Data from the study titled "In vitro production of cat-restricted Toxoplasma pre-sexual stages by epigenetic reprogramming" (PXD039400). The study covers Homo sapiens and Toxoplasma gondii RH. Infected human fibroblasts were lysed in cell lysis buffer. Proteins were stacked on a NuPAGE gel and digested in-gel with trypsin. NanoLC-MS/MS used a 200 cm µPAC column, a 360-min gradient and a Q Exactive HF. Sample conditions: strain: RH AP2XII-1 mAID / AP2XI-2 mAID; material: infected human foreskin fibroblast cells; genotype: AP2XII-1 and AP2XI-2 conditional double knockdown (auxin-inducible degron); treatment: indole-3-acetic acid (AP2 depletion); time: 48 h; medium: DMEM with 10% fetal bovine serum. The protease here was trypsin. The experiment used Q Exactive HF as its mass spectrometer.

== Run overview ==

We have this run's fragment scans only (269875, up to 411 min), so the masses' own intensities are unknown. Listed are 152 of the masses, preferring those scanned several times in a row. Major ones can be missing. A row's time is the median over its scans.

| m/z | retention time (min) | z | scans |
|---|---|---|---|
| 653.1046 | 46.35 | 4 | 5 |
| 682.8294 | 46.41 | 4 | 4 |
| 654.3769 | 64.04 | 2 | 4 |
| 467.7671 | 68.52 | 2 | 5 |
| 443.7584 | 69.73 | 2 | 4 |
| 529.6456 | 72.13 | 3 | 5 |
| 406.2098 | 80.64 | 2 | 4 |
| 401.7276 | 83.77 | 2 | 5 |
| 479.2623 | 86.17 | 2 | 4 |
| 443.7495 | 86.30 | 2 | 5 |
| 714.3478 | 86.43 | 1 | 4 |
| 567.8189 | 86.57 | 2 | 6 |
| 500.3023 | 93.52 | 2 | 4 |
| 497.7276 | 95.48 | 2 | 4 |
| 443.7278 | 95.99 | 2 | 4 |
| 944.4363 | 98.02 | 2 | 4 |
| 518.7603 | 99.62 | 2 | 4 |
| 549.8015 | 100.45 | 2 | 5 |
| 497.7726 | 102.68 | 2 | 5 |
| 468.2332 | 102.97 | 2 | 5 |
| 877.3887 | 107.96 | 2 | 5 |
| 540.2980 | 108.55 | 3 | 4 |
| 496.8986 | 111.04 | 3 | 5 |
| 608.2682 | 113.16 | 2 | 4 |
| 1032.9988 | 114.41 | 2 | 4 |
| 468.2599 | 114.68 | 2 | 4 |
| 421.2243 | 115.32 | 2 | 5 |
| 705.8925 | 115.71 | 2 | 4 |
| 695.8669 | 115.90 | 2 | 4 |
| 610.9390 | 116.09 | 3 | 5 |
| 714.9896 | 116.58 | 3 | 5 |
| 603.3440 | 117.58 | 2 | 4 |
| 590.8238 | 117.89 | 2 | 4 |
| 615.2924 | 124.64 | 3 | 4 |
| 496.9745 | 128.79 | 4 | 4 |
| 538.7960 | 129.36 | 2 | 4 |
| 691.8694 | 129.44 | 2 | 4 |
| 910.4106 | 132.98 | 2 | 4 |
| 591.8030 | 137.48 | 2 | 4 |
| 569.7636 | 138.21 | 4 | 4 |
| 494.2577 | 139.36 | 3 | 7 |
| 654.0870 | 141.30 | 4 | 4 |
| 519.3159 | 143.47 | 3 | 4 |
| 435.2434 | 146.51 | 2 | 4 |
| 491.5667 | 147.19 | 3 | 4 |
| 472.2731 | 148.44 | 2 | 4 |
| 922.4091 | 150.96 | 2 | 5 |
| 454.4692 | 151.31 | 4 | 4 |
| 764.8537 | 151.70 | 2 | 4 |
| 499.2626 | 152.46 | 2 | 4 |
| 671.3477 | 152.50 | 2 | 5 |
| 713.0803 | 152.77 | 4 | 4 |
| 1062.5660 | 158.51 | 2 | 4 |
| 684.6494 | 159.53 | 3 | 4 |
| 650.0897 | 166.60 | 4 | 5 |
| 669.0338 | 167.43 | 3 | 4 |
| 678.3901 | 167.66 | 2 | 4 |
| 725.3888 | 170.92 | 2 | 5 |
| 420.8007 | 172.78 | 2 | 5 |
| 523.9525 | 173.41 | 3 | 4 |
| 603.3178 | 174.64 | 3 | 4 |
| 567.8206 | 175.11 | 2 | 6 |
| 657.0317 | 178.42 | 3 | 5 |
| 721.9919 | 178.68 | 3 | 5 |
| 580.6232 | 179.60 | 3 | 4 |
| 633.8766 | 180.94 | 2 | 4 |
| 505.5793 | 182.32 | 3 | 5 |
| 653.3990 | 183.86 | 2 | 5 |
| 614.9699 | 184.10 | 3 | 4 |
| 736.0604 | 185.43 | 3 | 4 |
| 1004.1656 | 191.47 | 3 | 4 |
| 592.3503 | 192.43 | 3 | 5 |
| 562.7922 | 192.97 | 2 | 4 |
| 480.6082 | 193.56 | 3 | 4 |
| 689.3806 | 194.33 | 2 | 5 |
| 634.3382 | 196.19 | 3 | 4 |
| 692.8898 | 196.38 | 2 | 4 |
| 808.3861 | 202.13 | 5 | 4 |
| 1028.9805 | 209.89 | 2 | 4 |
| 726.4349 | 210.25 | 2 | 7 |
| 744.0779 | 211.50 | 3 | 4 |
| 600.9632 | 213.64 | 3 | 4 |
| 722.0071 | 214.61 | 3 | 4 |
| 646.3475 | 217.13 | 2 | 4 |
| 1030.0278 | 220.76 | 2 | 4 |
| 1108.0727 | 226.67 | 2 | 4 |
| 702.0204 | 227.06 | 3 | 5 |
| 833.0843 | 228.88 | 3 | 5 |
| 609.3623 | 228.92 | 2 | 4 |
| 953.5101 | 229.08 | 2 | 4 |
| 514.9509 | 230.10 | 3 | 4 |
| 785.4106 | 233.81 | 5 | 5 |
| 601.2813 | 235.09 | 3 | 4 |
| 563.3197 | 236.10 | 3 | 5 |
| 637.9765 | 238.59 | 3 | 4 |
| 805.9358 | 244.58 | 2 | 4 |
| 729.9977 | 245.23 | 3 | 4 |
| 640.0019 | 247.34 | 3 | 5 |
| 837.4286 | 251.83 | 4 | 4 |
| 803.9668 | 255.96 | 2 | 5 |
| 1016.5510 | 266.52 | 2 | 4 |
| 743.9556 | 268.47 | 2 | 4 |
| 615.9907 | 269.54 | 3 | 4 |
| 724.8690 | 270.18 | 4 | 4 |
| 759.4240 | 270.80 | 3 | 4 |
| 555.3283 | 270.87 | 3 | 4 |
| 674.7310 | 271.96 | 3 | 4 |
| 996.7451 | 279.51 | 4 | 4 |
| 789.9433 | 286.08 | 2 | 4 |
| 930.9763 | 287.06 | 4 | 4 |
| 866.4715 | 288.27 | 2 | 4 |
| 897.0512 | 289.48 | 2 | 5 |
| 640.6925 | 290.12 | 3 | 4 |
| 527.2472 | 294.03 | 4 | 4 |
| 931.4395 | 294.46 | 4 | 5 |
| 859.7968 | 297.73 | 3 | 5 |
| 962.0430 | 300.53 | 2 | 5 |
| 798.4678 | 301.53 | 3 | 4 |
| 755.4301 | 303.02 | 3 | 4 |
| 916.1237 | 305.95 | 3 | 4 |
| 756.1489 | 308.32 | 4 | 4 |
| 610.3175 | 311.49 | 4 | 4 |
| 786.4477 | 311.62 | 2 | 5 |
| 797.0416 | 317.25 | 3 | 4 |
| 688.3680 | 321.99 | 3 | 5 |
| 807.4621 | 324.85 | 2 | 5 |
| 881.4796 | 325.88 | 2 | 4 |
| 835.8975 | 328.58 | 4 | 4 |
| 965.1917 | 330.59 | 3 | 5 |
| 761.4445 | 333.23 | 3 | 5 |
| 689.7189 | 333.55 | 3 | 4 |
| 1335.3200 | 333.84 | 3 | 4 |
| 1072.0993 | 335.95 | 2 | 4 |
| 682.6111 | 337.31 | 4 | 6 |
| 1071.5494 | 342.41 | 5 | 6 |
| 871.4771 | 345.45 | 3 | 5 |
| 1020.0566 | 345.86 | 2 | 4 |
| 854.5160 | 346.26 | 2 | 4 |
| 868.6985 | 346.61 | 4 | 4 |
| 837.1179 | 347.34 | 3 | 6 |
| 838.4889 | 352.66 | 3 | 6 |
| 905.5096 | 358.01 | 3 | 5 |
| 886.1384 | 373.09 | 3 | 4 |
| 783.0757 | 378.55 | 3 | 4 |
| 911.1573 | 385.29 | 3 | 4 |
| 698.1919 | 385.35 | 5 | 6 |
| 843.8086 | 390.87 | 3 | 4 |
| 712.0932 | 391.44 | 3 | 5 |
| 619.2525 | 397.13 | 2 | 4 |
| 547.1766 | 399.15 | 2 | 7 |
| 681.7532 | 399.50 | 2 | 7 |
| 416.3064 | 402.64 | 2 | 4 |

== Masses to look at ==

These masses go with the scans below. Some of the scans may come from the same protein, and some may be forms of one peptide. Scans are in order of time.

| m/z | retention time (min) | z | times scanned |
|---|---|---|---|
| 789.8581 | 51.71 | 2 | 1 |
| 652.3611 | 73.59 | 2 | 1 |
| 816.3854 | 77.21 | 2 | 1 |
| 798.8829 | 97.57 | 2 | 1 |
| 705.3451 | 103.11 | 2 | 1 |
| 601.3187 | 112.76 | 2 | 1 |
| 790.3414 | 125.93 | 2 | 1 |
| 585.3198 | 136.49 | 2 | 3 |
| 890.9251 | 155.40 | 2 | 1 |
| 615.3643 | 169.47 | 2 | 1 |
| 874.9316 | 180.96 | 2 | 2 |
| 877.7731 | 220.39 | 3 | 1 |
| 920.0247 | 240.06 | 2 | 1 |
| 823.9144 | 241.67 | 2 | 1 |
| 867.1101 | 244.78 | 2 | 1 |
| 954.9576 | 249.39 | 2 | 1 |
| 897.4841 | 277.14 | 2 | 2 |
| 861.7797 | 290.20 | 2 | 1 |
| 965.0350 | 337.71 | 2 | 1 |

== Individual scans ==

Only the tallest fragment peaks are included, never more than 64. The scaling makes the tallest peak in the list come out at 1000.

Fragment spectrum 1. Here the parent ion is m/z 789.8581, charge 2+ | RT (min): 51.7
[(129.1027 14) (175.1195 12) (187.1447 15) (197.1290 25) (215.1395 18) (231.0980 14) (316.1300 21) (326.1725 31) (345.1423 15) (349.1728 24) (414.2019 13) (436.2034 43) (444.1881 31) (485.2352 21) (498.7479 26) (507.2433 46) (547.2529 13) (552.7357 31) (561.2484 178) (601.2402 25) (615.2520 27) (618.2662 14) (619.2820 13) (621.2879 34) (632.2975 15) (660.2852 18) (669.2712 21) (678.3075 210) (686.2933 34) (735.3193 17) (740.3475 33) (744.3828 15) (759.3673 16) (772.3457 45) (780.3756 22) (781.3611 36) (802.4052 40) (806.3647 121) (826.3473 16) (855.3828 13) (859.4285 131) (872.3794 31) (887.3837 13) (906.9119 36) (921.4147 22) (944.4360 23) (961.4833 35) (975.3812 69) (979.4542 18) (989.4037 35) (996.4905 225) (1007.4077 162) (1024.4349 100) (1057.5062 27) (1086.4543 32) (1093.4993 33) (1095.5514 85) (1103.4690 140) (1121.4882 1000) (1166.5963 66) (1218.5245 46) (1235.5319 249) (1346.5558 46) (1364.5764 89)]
Fragment matches: nothing assigned
Peptide call: unknown

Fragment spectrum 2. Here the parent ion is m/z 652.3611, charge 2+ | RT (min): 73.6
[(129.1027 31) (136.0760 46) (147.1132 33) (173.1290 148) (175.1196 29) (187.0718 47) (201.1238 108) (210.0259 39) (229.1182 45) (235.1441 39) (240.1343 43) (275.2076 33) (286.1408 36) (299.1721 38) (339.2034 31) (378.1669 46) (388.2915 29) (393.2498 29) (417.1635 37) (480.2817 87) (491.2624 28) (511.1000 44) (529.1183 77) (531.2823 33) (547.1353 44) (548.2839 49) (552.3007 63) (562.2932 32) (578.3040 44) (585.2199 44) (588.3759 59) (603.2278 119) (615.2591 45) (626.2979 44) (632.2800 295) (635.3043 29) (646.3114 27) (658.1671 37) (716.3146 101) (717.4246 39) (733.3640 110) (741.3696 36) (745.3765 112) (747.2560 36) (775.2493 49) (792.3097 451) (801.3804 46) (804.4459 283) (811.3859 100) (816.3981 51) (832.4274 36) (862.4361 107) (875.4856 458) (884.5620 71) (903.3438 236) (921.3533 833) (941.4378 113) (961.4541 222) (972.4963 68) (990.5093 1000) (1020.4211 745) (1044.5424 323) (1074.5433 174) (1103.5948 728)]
Fragment matches:
ion	m/z
y1-H2O	129.1027
y1	147.1132
a2	173.1290
b2	201.1238
y2	275.2076
y3	388.2915
internal ASEE	417.1635
y10++	552.3007
y5	588.3759
y7	804.4459
y8	875.4856
y9-H2O	972.4963
y9	990.5093
y10	1103.5948
Peptide call: SLLDASEEAIKK
Posterior probability: 99%
Competing matches: nothing close
Protein: Vinculin (VCL, P18206, Homo sapiens)

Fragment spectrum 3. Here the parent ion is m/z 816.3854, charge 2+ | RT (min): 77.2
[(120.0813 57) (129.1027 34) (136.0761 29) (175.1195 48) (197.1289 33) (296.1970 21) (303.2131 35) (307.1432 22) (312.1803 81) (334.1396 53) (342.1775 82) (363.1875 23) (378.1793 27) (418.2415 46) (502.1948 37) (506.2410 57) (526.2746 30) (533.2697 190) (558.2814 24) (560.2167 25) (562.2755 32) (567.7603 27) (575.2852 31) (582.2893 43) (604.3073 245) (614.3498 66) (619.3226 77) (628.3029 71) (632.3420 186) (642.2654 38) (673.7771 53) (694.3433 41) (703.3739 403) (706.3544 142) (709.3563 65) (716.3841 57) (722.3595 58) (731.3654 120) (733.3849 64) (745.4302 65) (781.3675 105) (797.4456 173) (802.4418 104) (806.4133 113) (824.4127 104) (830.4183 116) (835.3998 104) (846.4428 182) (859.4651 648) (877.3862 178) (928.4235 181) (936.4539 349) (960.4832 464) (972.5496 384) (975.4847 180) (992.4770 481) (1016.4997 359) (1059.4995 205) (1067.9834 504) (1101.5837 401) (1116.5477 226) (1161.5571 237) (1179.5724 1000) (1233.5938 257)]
Fragment matches: nothing assigned
Peptide call: no reliable match

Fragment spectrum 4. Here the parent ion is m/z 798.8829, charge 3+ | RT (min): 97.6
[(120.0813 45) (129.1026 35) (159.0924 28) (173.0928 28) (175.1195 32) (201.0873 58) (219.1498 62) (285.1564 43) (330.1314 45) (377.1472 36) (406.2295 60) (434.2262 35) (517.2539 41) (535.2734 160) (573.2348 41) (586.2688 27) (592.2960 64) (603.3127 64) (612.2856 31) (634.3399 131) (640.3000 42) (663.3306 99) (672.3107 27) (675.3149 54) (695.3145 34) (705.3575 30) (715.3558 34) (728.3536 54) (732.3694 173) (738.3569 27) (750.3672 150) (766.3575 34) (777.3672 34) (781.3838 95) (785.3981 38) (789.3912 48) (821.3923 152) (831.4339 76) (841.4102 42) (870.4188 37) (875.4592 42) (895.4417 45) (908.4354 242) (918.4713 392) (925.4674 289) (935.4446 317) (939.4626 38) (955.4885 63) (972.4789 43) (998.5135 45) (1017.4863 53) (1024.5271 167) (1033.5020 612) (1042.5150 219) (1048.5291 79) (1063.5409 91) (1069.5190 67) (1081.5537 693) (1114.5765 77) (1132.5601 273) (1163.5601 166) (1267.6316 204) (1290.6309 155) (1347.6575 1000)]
Fragment matches: nothing assigned
Peptide call: none found
Several fragments fit a peptide of similar m/z: AEEWGVQYVETSAK (2+), giving b2 201.0873, b3 330.1314, y4 406.2295, y5 535.2734, y6 634.3399, y8 925.4674, y9 1024.5271, y10 1081.5537, y11 1267.6316

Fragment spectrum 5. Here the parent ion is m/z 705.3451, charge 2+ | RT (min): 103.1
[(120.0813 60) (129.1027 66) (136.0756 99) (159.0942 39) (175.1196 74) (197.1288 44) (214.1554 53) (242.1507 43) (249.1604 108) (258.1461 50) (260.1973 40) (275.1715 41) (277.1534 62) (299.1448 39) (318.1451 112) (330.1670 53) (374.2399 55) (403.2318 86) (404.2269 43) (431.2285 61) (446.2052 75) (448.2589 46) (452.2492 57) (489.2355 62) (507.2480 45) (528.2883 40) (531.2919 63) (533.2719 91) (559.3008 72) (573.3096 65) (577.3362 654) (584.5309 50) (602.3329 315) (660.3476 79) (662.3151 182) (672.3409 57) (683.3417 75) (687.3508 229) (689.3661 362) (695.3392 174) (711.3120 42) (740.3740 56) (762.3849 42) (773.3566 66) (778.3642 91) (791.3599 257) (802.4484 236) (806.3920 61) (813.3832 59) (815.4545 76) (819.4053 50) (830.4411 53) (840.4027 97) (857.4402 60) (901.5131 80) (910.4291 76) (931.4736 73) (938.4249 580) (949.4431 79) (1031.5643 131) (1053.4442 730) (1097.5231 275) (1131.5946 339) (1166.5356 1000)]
Fragment matches:
ion	m/z
F immonium	120.0813
y1	175.1196
a2	214.1554
b2	242.1507
y4	404.2269
b4-H2O	452.2492
y5	533.2719
y6	662.3151
p-H2O++	695.3392
y7	791.3599
y8	938.4249
y9	1053.4442
y10	1166.5356
Peptide call: QLLDFEEEAGTR as its M+2 isotope
Posterior probability: 99%
Competing matches: nothing close
Protein: Uncharacterized protein (BN1205_070890, B9PQJ8, Toxoplasma gondii)

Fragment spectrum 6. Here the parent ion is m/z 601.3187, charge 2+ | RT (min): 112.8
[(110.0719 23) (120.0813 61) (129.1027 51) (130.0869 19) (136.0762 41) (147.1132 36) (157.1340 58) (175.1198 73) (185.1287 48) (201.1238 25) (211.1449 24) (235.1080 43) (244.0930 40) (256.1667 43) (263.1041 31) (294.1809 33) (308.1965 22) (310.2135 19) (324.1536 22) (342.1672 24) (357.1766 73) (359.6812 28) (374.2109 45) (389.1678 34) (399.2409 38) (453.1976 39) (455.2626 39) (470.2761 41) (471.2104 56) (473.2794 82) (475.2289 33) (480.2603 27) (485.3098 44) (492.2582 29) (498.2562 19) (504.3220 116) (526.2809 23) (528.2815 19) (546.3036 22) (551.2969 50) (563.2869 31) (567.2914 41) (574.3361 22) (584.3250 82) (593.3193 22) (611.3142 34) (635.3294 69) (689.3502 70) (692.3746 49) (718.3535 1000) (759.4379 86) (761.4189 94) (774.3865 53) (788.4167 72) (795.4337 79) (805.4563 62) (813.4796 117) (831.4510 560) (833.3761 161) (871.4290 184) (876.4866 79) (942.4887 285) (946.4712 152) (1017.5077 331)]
Fragment matches:
ion	m/z
a2	157.1340
y1	175.1198
b2	185.1287
b3	256.1667
y5++	359.6812
y3-NH3	475.2289
y3	492.2582
b7-H2O	692.3746
y5	718.3535
y6	833.3761
y7	946.4712
y8	1017.5077
Peptide call: AIALDPEW[+31.9898]VR
Posterior probability: 90%
Competing matches: nothing close
Protein: Ankyrin repeat containing protein / TPR domain-containing protein (BN1205_038240, B9Q0K8, Toxoplasma gondii)

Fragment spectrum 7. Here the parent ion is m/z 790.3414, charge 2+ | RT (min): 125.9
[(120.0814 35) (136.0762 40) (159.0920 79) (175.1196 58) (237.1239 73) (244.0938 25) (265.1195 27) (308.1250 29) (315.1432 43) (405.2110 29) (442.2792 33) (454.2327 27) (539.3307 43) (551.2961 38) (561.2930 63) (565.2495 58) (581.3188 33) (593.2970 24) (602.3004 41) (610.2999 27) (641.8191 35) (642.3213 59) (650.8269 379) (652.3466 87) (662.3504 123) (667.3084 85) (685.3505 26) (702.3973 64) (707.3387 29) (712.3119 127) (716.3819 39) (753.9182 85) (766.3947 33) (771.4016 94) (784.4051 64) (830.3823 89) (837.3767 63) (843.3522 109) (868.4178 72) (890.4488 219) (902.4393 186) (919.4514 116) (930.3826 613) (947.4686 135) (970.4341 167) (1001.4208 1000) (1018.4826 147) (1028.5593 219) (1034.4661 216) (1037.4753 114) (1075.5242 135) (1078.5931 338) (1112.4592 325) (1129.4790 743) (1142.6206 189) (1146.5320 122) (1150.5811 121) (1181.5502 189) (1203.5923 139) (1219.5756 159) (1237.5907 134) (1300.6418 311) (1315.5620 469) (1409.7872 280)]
Fragment matches:
ion	m/z
F immonium	120.0814
Y immonium	136.0762
W immonium	159.0920
y1	175.1196
a2	237.1239
b2	265.1195
y3	405.2110
y5	712.3119
y6	843.3522
y7	930.3826
y8	1001.4208
y9-NH3	1112.4592
y9	1129.4790
y10	1315.5620
Peptide call: TYWQASMFC[+57.0215]TER
Posterior probability: 99%
Competing matches: nothing close
Protein: Mitochondrial import inner membrane translocase subunit (BN1205_057949, A0A125YM32, Toxoplasma gondii)
Probably co-isolated: LSGVQDGHQDISLLYTEPGAGQTHTAASFR (4+), giving y5 551.2961, y6 652.3466, y8 890.4488, b10 1037.4753, y12 1203.5923, b12 1237.5907, y13 1300.6418

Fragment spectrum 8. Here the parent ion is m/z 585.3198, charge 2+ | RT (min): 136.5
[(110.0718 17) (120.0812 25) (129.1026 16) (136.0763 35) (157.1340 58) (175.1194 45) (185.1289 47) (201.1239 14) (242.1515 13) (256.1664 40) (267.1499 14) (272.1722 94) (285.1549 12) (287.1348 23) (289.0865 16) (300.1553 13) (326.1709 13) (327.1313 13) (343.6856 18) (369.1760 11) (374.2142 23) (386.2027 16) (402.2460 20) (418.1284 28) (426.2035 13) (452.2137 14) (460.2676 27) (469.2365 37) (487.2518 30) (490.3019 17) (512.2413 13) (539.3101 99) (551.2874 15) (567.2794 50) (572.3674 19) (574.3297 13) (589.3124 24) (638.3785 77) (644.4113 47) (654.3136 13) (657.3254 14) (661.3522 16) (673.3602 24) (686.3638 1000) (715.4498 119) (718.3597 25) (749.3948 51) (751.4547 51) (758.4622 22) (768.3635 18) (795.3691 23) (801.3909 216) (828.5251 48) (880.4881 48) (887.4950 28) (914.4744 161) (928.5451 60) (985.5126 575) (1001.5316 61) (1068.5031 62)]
Compared with scan 6, this peptide measures about 32.00 Da lighter. Recurring here: that scan's b2, b3 and y1. Shifted by that mass, divided by the ion's charge: that scan's y3 to 460.2676, y5 to 686.3638, y5++ to 343.6856, y6 to 801.3909, y7 to 914.4744.
Fragment matches:
ion	m/z
a2	157.1340
y1	175.1194
b2	185.1289
b3	256.1664
internal ALD	300.1553
internal LDP	326.1709
y5++	343.6856
y3	460.2676
y4	589.3124
y5	686.3638
y6	801.3909
y7	914.4744
y8	985.5126
Peptide call: AIALDPEWVR
Posterior probability: 99%
Competing matches: nothing close
Protein: Ankyrin repeat containing protein / TPR domain-containing protein (BN1205_038240, B9Q0K8, Toxoplasma gondii)

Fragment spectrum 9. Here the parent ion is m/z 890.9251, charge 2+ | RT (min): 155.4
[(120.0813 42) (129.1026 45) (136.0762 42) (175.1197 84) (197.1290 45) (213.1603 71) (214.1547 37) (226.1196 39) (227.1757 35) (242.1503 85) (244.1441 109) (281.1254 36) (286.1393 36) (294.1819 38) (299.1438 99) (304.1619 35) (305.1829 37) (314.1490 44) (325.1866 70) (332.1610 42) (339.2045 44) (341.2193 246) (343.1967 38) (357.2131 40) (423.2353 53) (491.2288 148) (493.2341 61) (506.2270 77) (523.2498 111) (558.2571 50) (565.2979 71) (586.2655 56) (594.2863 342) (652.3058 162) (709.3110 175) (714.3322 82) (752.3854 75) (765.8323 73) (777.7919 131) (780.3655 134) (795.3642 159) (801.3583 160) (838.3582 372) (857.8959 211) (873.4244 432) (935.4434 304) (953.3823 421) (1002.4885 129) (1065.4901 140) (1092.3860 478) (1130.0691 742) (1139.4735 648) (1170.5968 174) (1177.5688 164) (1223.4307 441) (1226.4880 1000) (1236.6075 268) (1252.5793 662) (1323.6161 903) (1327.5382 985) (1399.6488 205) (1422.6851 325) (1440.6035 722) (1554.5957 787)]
Fragment matches:
ion	m/z
y1-H2O	129.1026
b2	213.1603
y3	305.1829
internal QLT-H2O	325.1866
b3	341.2193
internal QLT	343.1967
y4-NH3	506.2270
y4	523.2498
y5	594.2863
y6	709.3110
y7	838.3582
y8	953.3823
y9	1139.4735
y10	1226.4880
y11	1327.5382
y12	1440.6035
Peptide call: VLQLTSWDEDAW[+31.9898]ASK
Posterior probability: 90%
Competing matches: nothing close
Protein: Vinculin (VCL, P18206, Homo sapiens)

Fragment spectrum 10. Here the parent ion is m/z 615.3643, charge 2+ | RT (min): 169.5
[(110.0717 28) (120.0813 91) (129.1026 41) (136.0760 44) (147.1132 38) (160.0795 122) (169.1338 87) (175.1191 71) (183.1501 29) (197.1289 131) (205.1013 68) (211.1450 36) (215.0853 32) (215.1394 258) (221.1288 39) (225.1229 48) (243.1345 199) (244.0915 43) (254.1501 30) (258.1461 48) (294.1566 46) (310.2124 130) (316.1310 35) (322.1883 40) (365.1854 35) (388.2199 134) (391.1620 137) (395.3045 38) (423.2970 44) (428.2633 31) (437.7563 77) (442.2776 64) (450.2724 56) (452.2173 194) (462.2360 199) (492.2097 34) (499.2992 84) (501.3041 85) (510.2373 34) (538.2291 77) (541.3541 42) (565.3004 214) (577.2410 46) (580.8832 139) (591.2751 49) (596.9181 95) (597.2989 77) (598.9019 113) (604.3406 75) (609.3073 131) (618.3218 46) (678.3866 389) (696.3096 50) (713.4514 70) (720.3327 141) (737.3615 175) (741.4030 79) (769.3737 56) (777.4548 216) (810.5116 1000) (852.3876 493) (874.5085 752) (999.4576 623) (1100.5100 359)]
Fragment matches:
ion	m/z
y1-H2O	129.1026
y1	147.1132
a2	215.1394
b2-H2O	225.1229
b2	243.1345
internal LPV	310.2124
y3	365.1854
y4-CH4SO	388.2199
internal LLPV	423.2970
y8++	437.7563
y4	452.2173
y5-CH4SO	501.3041
y5	565.3004
y6	678.3866
y7-CH4SO	713.4514
y7	777.4548
y8-CH4SO	810.5116
y8	874.5085
Peptide call: ELLPVLISAM[+15.9949]K
Posterior probability: 99%
Competing matches: nothing close
Protein: Vinculin (VCL, P18206, Homo sapiens)
Probably co-isolated: MTFDQFWEK (2+), giving y3 462.2360, y4 609.3073, y5 737.3615, y6 852.3876, y7 999.4576, y8 1100.5100

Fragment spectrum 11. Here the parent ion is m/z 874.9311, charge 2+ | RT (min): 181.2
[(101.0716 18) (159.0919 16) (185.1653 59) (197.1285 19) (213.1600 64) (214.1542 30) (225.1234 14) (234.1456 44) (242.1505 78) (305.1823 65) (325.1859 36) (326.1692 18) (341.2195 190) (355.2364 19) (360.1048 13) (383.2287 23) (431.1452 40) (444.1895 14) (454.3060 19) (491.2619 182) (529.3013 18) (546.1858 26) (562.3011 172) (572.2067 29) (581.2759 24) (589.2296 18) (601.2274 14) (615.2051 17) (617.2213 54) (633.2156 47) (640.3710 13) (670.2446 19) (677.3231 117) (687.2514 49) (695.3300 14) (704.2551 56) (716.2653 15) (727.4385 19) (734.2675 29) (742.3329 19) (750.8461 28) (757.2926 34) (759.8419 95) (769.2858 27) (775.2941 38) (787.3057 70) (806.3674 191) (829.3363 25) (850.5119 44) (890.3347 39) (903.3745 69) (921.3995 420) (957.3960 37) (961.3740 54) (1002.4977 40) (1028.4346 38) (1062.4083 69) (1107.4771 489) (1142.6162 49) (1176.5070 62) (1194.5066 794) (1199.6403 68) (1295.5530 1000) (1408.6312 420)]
Relative to scan 9, this peptide measures about 31.99 Da lighter. The peaks in common include scan 9's b2, b3 and y3. Shifted by that mass: that scan's y4 to 491.2619, y5 to 562.3011, y6 to 677.3231, y7 to 806.3674, y8 to 921.3995.
Fragment matches:
ion	m/z
Q immonium	101.0716
W immonium	159.0919
a2	185.1653
b2	213.1600
internal LQ-CO	214.1542
y2	234.1456
internal LQ	242.1505
y3	305.1823
b3	341.2195
internal LQL	355.2364
internal DED	360.1048
internal DAWA	444.1895
b4	454.3060
y4	491.2619
internal WDED	546.1858
y5	562.3011
y6	677.3231
y13-H2O++	759.8419
y7	806.3674
y8-H2O	903.3745
y8	921.3995
y9	1107.4771
y10-H2O	1176.5070
y10	1194.5066
y11	1295.5530
y12	1408.6312
Peptide call: VLQLTSWDEDAWASK
Posterior probability: 99%
Competing matches: nothing close
Protein: Vinculin (VCL, P18206, Homo sapiens)

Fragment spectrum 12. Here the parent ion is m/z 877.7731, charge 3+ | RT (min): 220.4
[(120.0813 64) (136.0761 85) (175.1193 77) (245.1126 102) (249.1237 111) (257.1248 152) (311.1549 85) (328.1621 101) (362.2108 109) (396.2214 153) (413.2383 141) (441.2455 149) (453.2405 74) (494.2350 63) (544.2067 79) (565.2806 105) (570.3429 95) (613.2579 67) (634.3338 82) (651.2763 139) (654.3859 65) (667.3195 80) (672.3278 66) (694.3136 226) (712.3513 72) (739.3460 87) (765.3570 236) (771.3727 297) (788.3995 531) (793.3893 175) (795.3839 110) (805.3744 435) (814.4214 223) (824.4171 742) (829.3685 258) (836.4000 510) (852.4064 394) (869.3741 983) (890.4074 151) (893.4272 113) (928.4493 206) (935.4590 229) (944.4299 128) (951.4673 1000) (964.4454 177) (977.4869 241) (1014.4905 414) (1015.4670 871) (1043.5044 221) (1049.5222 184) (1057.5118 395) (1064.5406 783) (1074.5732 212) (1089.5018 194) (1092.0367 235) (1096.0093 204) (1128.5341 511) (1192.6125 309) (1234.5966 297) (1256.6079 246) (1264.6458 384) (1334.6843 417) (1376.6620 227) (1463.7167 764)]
Fragment matches:
ion	m/z
Y immonium	136.0761
y1	175.1193
b3	257.1248
b4	328.1621
b5	441.2455
y5	634.3338
y6	852.4064
y7-CH4SO	951.4673
y7	1015.4670
y9-CH4SO	1192.6125
y9	1256.6079
y11-CH4SO	1334.6843
Peptide call: AGQALVALGDHAEAAQLYW[+31.9898]QALM[+15.9949]R
Posterior probability: 40%
Competing matches: nothing close
Protein: Ankyrin repeat containing protein / TPR domain-containing protein (BN1205_038240, B9Q0K8, Toxoplasma gondii), if the peptide is right

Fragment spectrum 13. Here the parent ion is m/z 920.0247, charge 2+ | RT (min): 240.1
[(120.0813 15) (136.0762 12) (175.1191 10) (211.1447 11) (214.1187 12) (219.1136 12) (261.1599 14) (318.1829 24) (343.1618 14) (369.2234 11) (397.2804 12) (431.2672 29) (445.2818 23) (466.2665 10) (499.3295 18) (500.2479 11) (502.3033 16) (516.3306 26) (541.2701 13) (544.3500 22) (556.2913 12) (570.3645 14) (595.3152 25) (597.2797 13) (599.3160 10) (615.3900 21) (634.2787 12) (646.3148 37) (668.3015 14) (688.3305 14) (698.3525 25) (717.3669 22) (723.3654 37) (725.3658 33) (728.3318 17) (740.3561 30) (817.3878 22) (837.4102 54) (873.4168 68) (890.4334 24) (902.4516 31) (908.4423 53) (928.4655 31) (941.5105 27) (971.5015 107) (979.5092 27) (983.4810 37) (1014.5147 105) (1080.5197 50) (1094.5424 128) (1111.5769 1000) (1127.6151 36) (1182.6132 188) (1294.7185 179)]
Fragment matches:
ion	m/z
F immonium	120.0813
b2	219.1136
b3	318.1829
internal AVLL	397.2804
b4	431.2672
internal PPSLA	466.2665
y5-NH3	500.2479
b5	544.3500
y11++	556.2913
y6	646.3148
y10	1014.5147
y11-NH3	1094.5424
y11	1111.5769
y12	1182.6132
Peptide call: FAVLLLAPPSLAEQNAGK
Posterior probability: 99%
Competing matches: nothing close
Protein: Uncharacterized protein (BN1205_070890, B9PQJ8, Toxoplasma gondii)

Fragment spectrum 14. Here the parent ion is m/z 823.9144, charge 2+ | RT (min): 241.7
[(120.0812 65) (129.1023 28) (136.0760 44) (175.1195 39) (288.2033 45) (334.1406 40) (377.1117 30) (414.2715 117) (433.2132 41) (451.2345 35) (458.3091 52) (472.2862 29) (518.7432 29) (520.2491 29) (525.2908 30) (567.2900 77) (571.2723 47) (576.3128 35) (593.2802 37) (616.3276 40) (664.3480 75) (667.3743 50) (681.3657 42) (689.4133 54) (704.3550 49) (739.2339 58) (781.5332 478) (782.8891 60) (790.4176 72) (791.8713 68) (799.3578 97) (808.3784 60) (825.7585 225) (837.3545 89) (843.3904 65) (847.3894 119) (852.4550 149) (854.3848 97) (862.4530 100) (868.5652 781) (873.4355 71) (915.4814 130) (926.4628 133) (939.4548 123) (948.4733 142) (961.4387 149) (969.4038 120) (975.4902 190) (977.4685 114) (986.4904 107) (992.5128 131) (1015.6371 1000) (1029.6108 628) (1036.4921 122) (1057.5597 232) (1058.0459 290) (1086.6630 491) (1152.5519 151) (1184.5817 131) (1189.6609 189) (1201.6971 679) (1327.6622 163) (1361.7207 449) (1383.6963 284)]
Fragment matches: nothing assigned
Peptide call: no confident match

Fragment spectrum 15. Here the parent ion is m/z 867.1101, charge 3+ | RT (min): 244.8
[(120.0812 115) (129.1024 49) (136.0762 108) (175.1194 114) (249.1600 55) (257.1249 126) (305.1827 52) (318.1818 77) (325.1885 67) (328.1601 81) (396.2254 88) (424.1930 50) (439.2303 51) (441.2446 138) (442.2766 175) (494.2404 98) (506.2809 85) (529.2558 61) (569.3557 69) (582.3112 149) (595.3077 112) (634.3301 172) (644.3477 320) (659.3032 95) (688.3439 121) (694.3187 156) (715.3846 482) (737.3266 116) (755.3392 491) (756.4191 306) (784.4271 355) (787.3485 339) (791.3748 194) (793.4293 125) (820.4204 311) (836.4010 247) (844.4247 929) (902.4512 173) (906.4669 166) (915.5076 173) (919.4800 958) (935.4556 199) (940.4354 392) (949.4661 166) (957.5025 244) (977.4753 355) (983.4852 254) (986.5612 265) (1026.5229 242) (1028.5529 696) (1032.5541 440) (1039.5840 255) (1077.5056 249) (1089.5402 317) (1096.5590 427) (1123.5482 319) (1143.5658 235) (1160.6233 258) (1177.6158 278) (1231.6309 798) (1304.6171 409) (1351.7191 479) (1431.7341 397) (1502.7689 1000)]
Fragment matches:
ion	m/z
Y immonium	136.0762
y1	175.1194
b3	257.1249
b4	328.1601
b5	441.2446
y4-CH4SO	442.2766
y4	506.2809
y5	634.3301
b15++	688.3439
y6-CH4SO	756.4191
y6	820.4204
y7-CH4SO	919.4800
y7	983.4852
y8	1096.5590
y9-CH4SO	1160.6233
y12-CH4SO	1431.7341
y13-CH4SO	1502.7689
Peptide call: AGQALVALGDHAEAAQLYWQALM[+15.9949]R
Posterior probability: 90%
Competing matches: nothing close
Protein: Ankyrin repeat containing protein / TPR domain-containing protein (BN1205_038240, B9Q0K8, Toxoplasma gondii)

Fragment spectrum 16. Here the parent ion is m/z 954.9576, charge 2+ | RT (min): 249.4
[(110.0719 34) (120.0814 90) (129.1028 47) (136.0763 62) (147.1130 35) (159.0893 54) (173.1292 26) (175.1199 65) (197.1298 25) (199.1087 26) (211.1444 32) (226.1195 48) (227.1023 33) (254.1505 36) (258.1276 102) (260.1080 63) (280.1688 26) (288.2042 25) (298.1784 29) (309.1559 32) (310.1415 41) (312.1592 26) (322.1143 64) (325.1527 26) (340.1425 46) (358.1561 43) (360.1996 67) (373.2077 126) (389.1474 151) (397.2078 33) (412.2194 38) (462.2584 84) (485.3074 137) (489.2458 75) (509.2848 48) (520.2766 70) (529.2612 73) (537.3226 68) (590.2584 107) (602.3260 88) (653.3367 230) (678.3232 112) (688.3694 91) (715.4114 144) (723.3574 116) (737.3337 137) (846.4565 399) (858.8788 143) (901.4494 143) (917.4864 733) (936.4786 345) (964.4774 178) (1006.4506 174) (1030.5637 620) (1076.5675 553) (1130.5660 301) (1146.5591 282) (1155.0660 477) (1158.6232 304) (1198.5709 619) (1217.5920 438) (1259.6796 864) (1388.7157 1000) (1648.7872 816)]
Fragment matches:
ion	m/z
y1	175.1199
b2	260.1080
y3	360.1996
b3	389.1474
y4	489.2458
y5	602.3260
y6	715.4114
y7	846.4565
y8	917.4864
y9	1030.5637
y10	1158.6232
y11	1259.6796
y12	1388.7157
y14	1648.7872
Peptide call: MQEMETQLAMLLEGQR as its M+1 isotope
Posterior probability: 99%
Competing matches: nothing close
Protein: Mitochondrial import inner membrane translocase subunit (BN1205_057949, A0A125YM32, Toxoplasma gondii)

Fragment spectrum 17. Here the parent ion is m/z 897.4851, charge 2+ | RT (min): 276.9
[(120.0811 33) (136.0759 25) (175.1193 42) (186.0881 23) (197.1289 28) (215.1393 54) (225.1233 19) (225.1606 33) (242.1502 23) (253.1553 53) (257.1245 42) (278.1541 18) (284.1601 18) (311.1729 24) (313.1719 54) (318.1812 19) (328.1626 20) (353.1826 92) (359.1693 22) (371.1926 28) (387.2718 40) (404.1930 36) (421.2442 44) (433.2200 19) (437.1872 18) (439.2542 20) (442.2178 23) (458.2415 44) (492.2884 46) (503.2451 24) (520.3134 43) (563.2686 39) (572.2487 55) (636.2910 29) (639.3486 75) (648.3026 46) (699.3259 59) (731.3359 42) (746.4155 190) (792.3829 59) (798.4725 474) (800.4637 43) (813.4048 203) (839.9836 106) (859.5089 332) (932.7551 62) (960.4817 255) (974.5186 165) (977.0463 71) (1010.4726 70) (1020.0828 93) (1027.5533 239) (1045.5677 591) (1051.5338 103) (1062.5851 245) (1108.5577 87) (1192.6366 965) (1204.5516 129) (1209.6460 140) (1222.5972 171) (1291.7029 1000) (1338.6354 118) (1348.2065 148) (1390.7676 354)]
Fragment matches:
ion	m/z
F immonium	120.0811
y1	175.1193
b2	186.0881
b3	257.1245
internal AFV	318.1812
b4	404.1930
y9-H2O++	421.2442
y8	746.4155
y9	859.5089
y10	974.5186
y11-H2O	1027.5533
y11	1045.5677
y12	1192.6366
y13	1291.7029
y14	1390.7676
Peptide call: GQAFVVFADLGSATAALR
Posterior probability: 99%
Competing matches: nothing close
Protein: Small nuclear ribonucleoprotein (BN1205_038880, A0A0F7UPB4, Toxoplasma gondii)

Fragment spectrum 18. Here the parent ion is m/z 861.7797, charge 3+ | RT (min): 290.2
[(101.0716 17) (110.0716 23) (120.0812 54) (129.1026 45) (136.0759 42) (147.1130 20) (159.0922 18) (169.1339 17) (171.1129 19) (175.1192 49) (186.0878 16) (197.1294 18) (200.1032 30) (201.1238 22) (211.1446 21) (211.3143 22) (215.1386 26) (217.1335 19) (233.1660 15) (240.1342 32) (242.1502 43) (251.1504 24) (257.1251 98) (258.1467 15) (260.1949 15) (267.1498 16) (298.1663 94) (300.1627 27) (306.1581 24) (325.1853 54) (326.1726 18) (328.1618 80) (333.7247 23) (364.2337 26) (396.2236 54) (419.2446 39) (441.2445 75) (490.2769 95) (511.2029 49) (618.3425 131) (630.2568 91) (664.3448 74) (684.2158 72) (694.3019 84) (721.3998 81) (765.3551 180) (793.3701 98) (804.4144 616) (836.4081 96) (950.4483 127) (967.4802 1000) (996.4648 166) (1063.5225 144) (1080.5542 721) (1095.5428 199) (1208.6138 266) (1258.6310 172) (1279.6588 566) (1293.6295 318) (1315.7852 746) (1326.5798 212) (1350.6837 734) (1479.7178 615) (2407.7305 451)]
Relative to scan 15, the neutral mass is about 15.99 Da lighter. Recurring here: that scan's b3, b4, b5 and y1. Shifted by that mass: that scan's y5 to 618.3425, y6 to 804.4144, y7 to 967.4802, y8 to 1080.5542.
Fragment matches:
ion	m/z
a2	101.0716
H immonium	110.0716
Y immonium	136.0759
W immonium	159.0922
internal VA	171.1129
y1	175.1192
internal GQ	186.0878
internal QA	200.1032
internal QL	242.1502
b3	257.1251
y2	306.1581
b4	328.1618
y3	419.2446
b5	441.2445
y4	490.2769
y5	618.3425
y6	804.4144
y7-NH3	950.4483
y7	967.4802
y8-NH3	1063.5225
y8	1080.5542
y9	1208.6138
y10	1279.6588
y11	1350.6837
y12	1479.7178
Peptide call: AGQALVALGDHAEAAQLYWQALMR
Posterior probability: 99%
Competing matches: nothing close
Protein: Ankyrin repeat containing protein / TPR domain-containing protein (BN1205_038240, B9Q0K8, Toxoplasma gondii)

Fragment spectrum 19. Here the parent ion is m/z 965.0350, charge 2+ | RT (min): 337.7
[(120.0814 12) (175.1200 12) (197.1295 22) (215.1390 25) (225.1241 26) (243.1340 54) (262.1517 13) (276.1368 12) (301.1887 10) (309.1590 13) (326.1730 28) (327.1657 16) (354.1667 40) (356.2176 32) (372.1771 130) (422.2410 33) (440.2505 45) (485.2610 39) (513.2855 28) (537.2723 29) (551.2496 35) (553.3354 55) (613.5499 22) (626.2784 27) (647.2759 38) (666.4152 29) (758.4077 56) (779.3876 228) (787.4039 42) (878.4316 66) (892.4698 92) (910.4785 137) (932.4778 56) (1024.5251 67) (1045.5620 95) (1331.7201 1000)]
Fragment matches:
ion	m/z
F immonium	120.0814
a2	215.1390
b2-H2O	225.1241
b2	243.1340
internal FQ	276.1368
internal PTQ	327.1657
b3-H2O	354.1667
internal LEL	356.2176
b3	372.1771
y3	422.2410
internal LPTQ	440.2505
b4	485.2610
y4	537.2723
internal PTQLL	553.3354
internal PTQLLL	666.4152
y6	779.3876
y7	892.4698
y11	1331.7201
Peptide call: ELELLPTQLLLEDFQK
Posterior probability: 99%
Competing matches: nothing close
Protein: RAP domain-containing protein (BN1205_083960, V4ZP41, Toxoplasma gondii)

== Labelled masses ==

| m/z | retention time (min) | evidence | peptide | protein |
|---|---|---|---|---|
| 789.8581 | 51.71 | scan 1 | no label | - |
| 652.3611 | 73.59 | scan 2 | SLLDASEEAIKK | VCL |
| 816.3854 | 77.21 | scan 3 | no label | - |
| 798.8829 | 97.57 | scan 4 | no label | - |
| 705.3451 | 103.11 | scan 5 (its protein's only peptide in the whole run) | QLLDFEEEAGTR as its M+2 isotope | Uncharacterized protein (B9PQJ8) (rests on one peptide) |
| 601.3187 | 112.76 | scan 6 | AIALDPEW[+31.9898]VR | Ankyrin repeat containing protein / TPR domain-containing protein (B9Q0K8) |
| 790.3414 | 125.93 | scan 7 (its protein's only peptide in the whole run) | TYWQASMFC[+57.0215]TER | Mitochondrial import inner membrane translocase subunit (A0A125YM32) (rests on one peptide) |
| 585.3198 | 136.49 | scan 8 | AIALDPEWVR | Ankyrin repeat containing protein / TPR domain-containing protein (B9Q0K8) |
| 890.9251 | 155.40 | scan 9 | VLQLTSWDEDAW[+31.9898]ASK | VCL |
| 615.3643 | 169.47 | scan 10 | ELLPVLISAM[+15.9949]K | VCL |
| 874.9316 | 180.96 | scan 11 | VLQLTSWDEDAWASK | VCL |
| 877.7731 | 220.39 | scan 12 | AGQALVALGDHAEAAQLYW[+31.9898]QALM[+15.9949]R (only a guess) | Ankyrin repeat containing protein / TPR domain-containing protein (B9Q0K8), if the peptide is right |
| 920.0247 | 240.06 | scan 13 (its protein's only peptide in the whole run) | FAVLLLAPPSLAEQNAGK | Uncharacterized protein (B9PQJ8) (rests on one peptide) |
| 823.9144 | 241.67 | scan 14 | no label | - |
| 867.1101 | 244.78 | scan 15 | AGQALVALGDHAEAAQLYWQALM[+15.9949]R | Ankyrin repeat containing protein / TPR domain-containing protein (B9Q0K8) |
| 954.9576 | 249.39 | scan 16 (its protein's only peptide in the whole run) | MQEMETQLAMLLEGQR as its M+1 isotope | Mitochondrial import inner membrane translocase subunit (A0A125YM32) (rests on one peptide) |
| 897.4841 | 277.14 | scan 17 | GQAFVVFADLGSATAALR | Small nuclear ribonucleoprotein (A0A0F7UPB4) |
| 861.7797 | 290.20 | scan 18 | AGQALVALGDHAEAAQLYWQALMR | Ankyrin repeat containing protein / TPR domain-containing protein (B9Q0K8) |
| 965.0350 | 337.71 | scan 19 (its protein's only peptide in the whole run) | ELELLPTQLLLEDFQK | RAP domain-containing protein (V4ZP41) (rests on one peptide) |

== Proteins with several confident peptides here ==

- Scans 2, 9, 10 and 11: 3 peptides of Vinculin (VCL, P18206, Homo sapiens). These scans cover residues 200-210, 247-261 and 721-732 of its 1134 residues.
- Scans 5 and 13: 2 peptides of Uncharacterized protein (BN1205_070890, B9PQJ8, Toxoplasma gondii). These scans cover residues 508-525 and 533-544 of its 1162 residues.
- Scans 6, 8, 15 and 18: 2 peptides of Ankyrin repeat containing protein / TPR domain-containing protein (BN1205_038240, B9Q0K8, Toxoplasma gondii). These scans cover residues 496-505 and 510-533 of its 560 residues. Scan 12 may belong here too.
- Scans 7 and 16: 2 peptides of Mitochondrial import inner membrane translocase subunit (BN1205_057949, A0A125YM32, Toxoplasma gondii). These scans cover residues 10-25 and 60-71 of its 91 residues.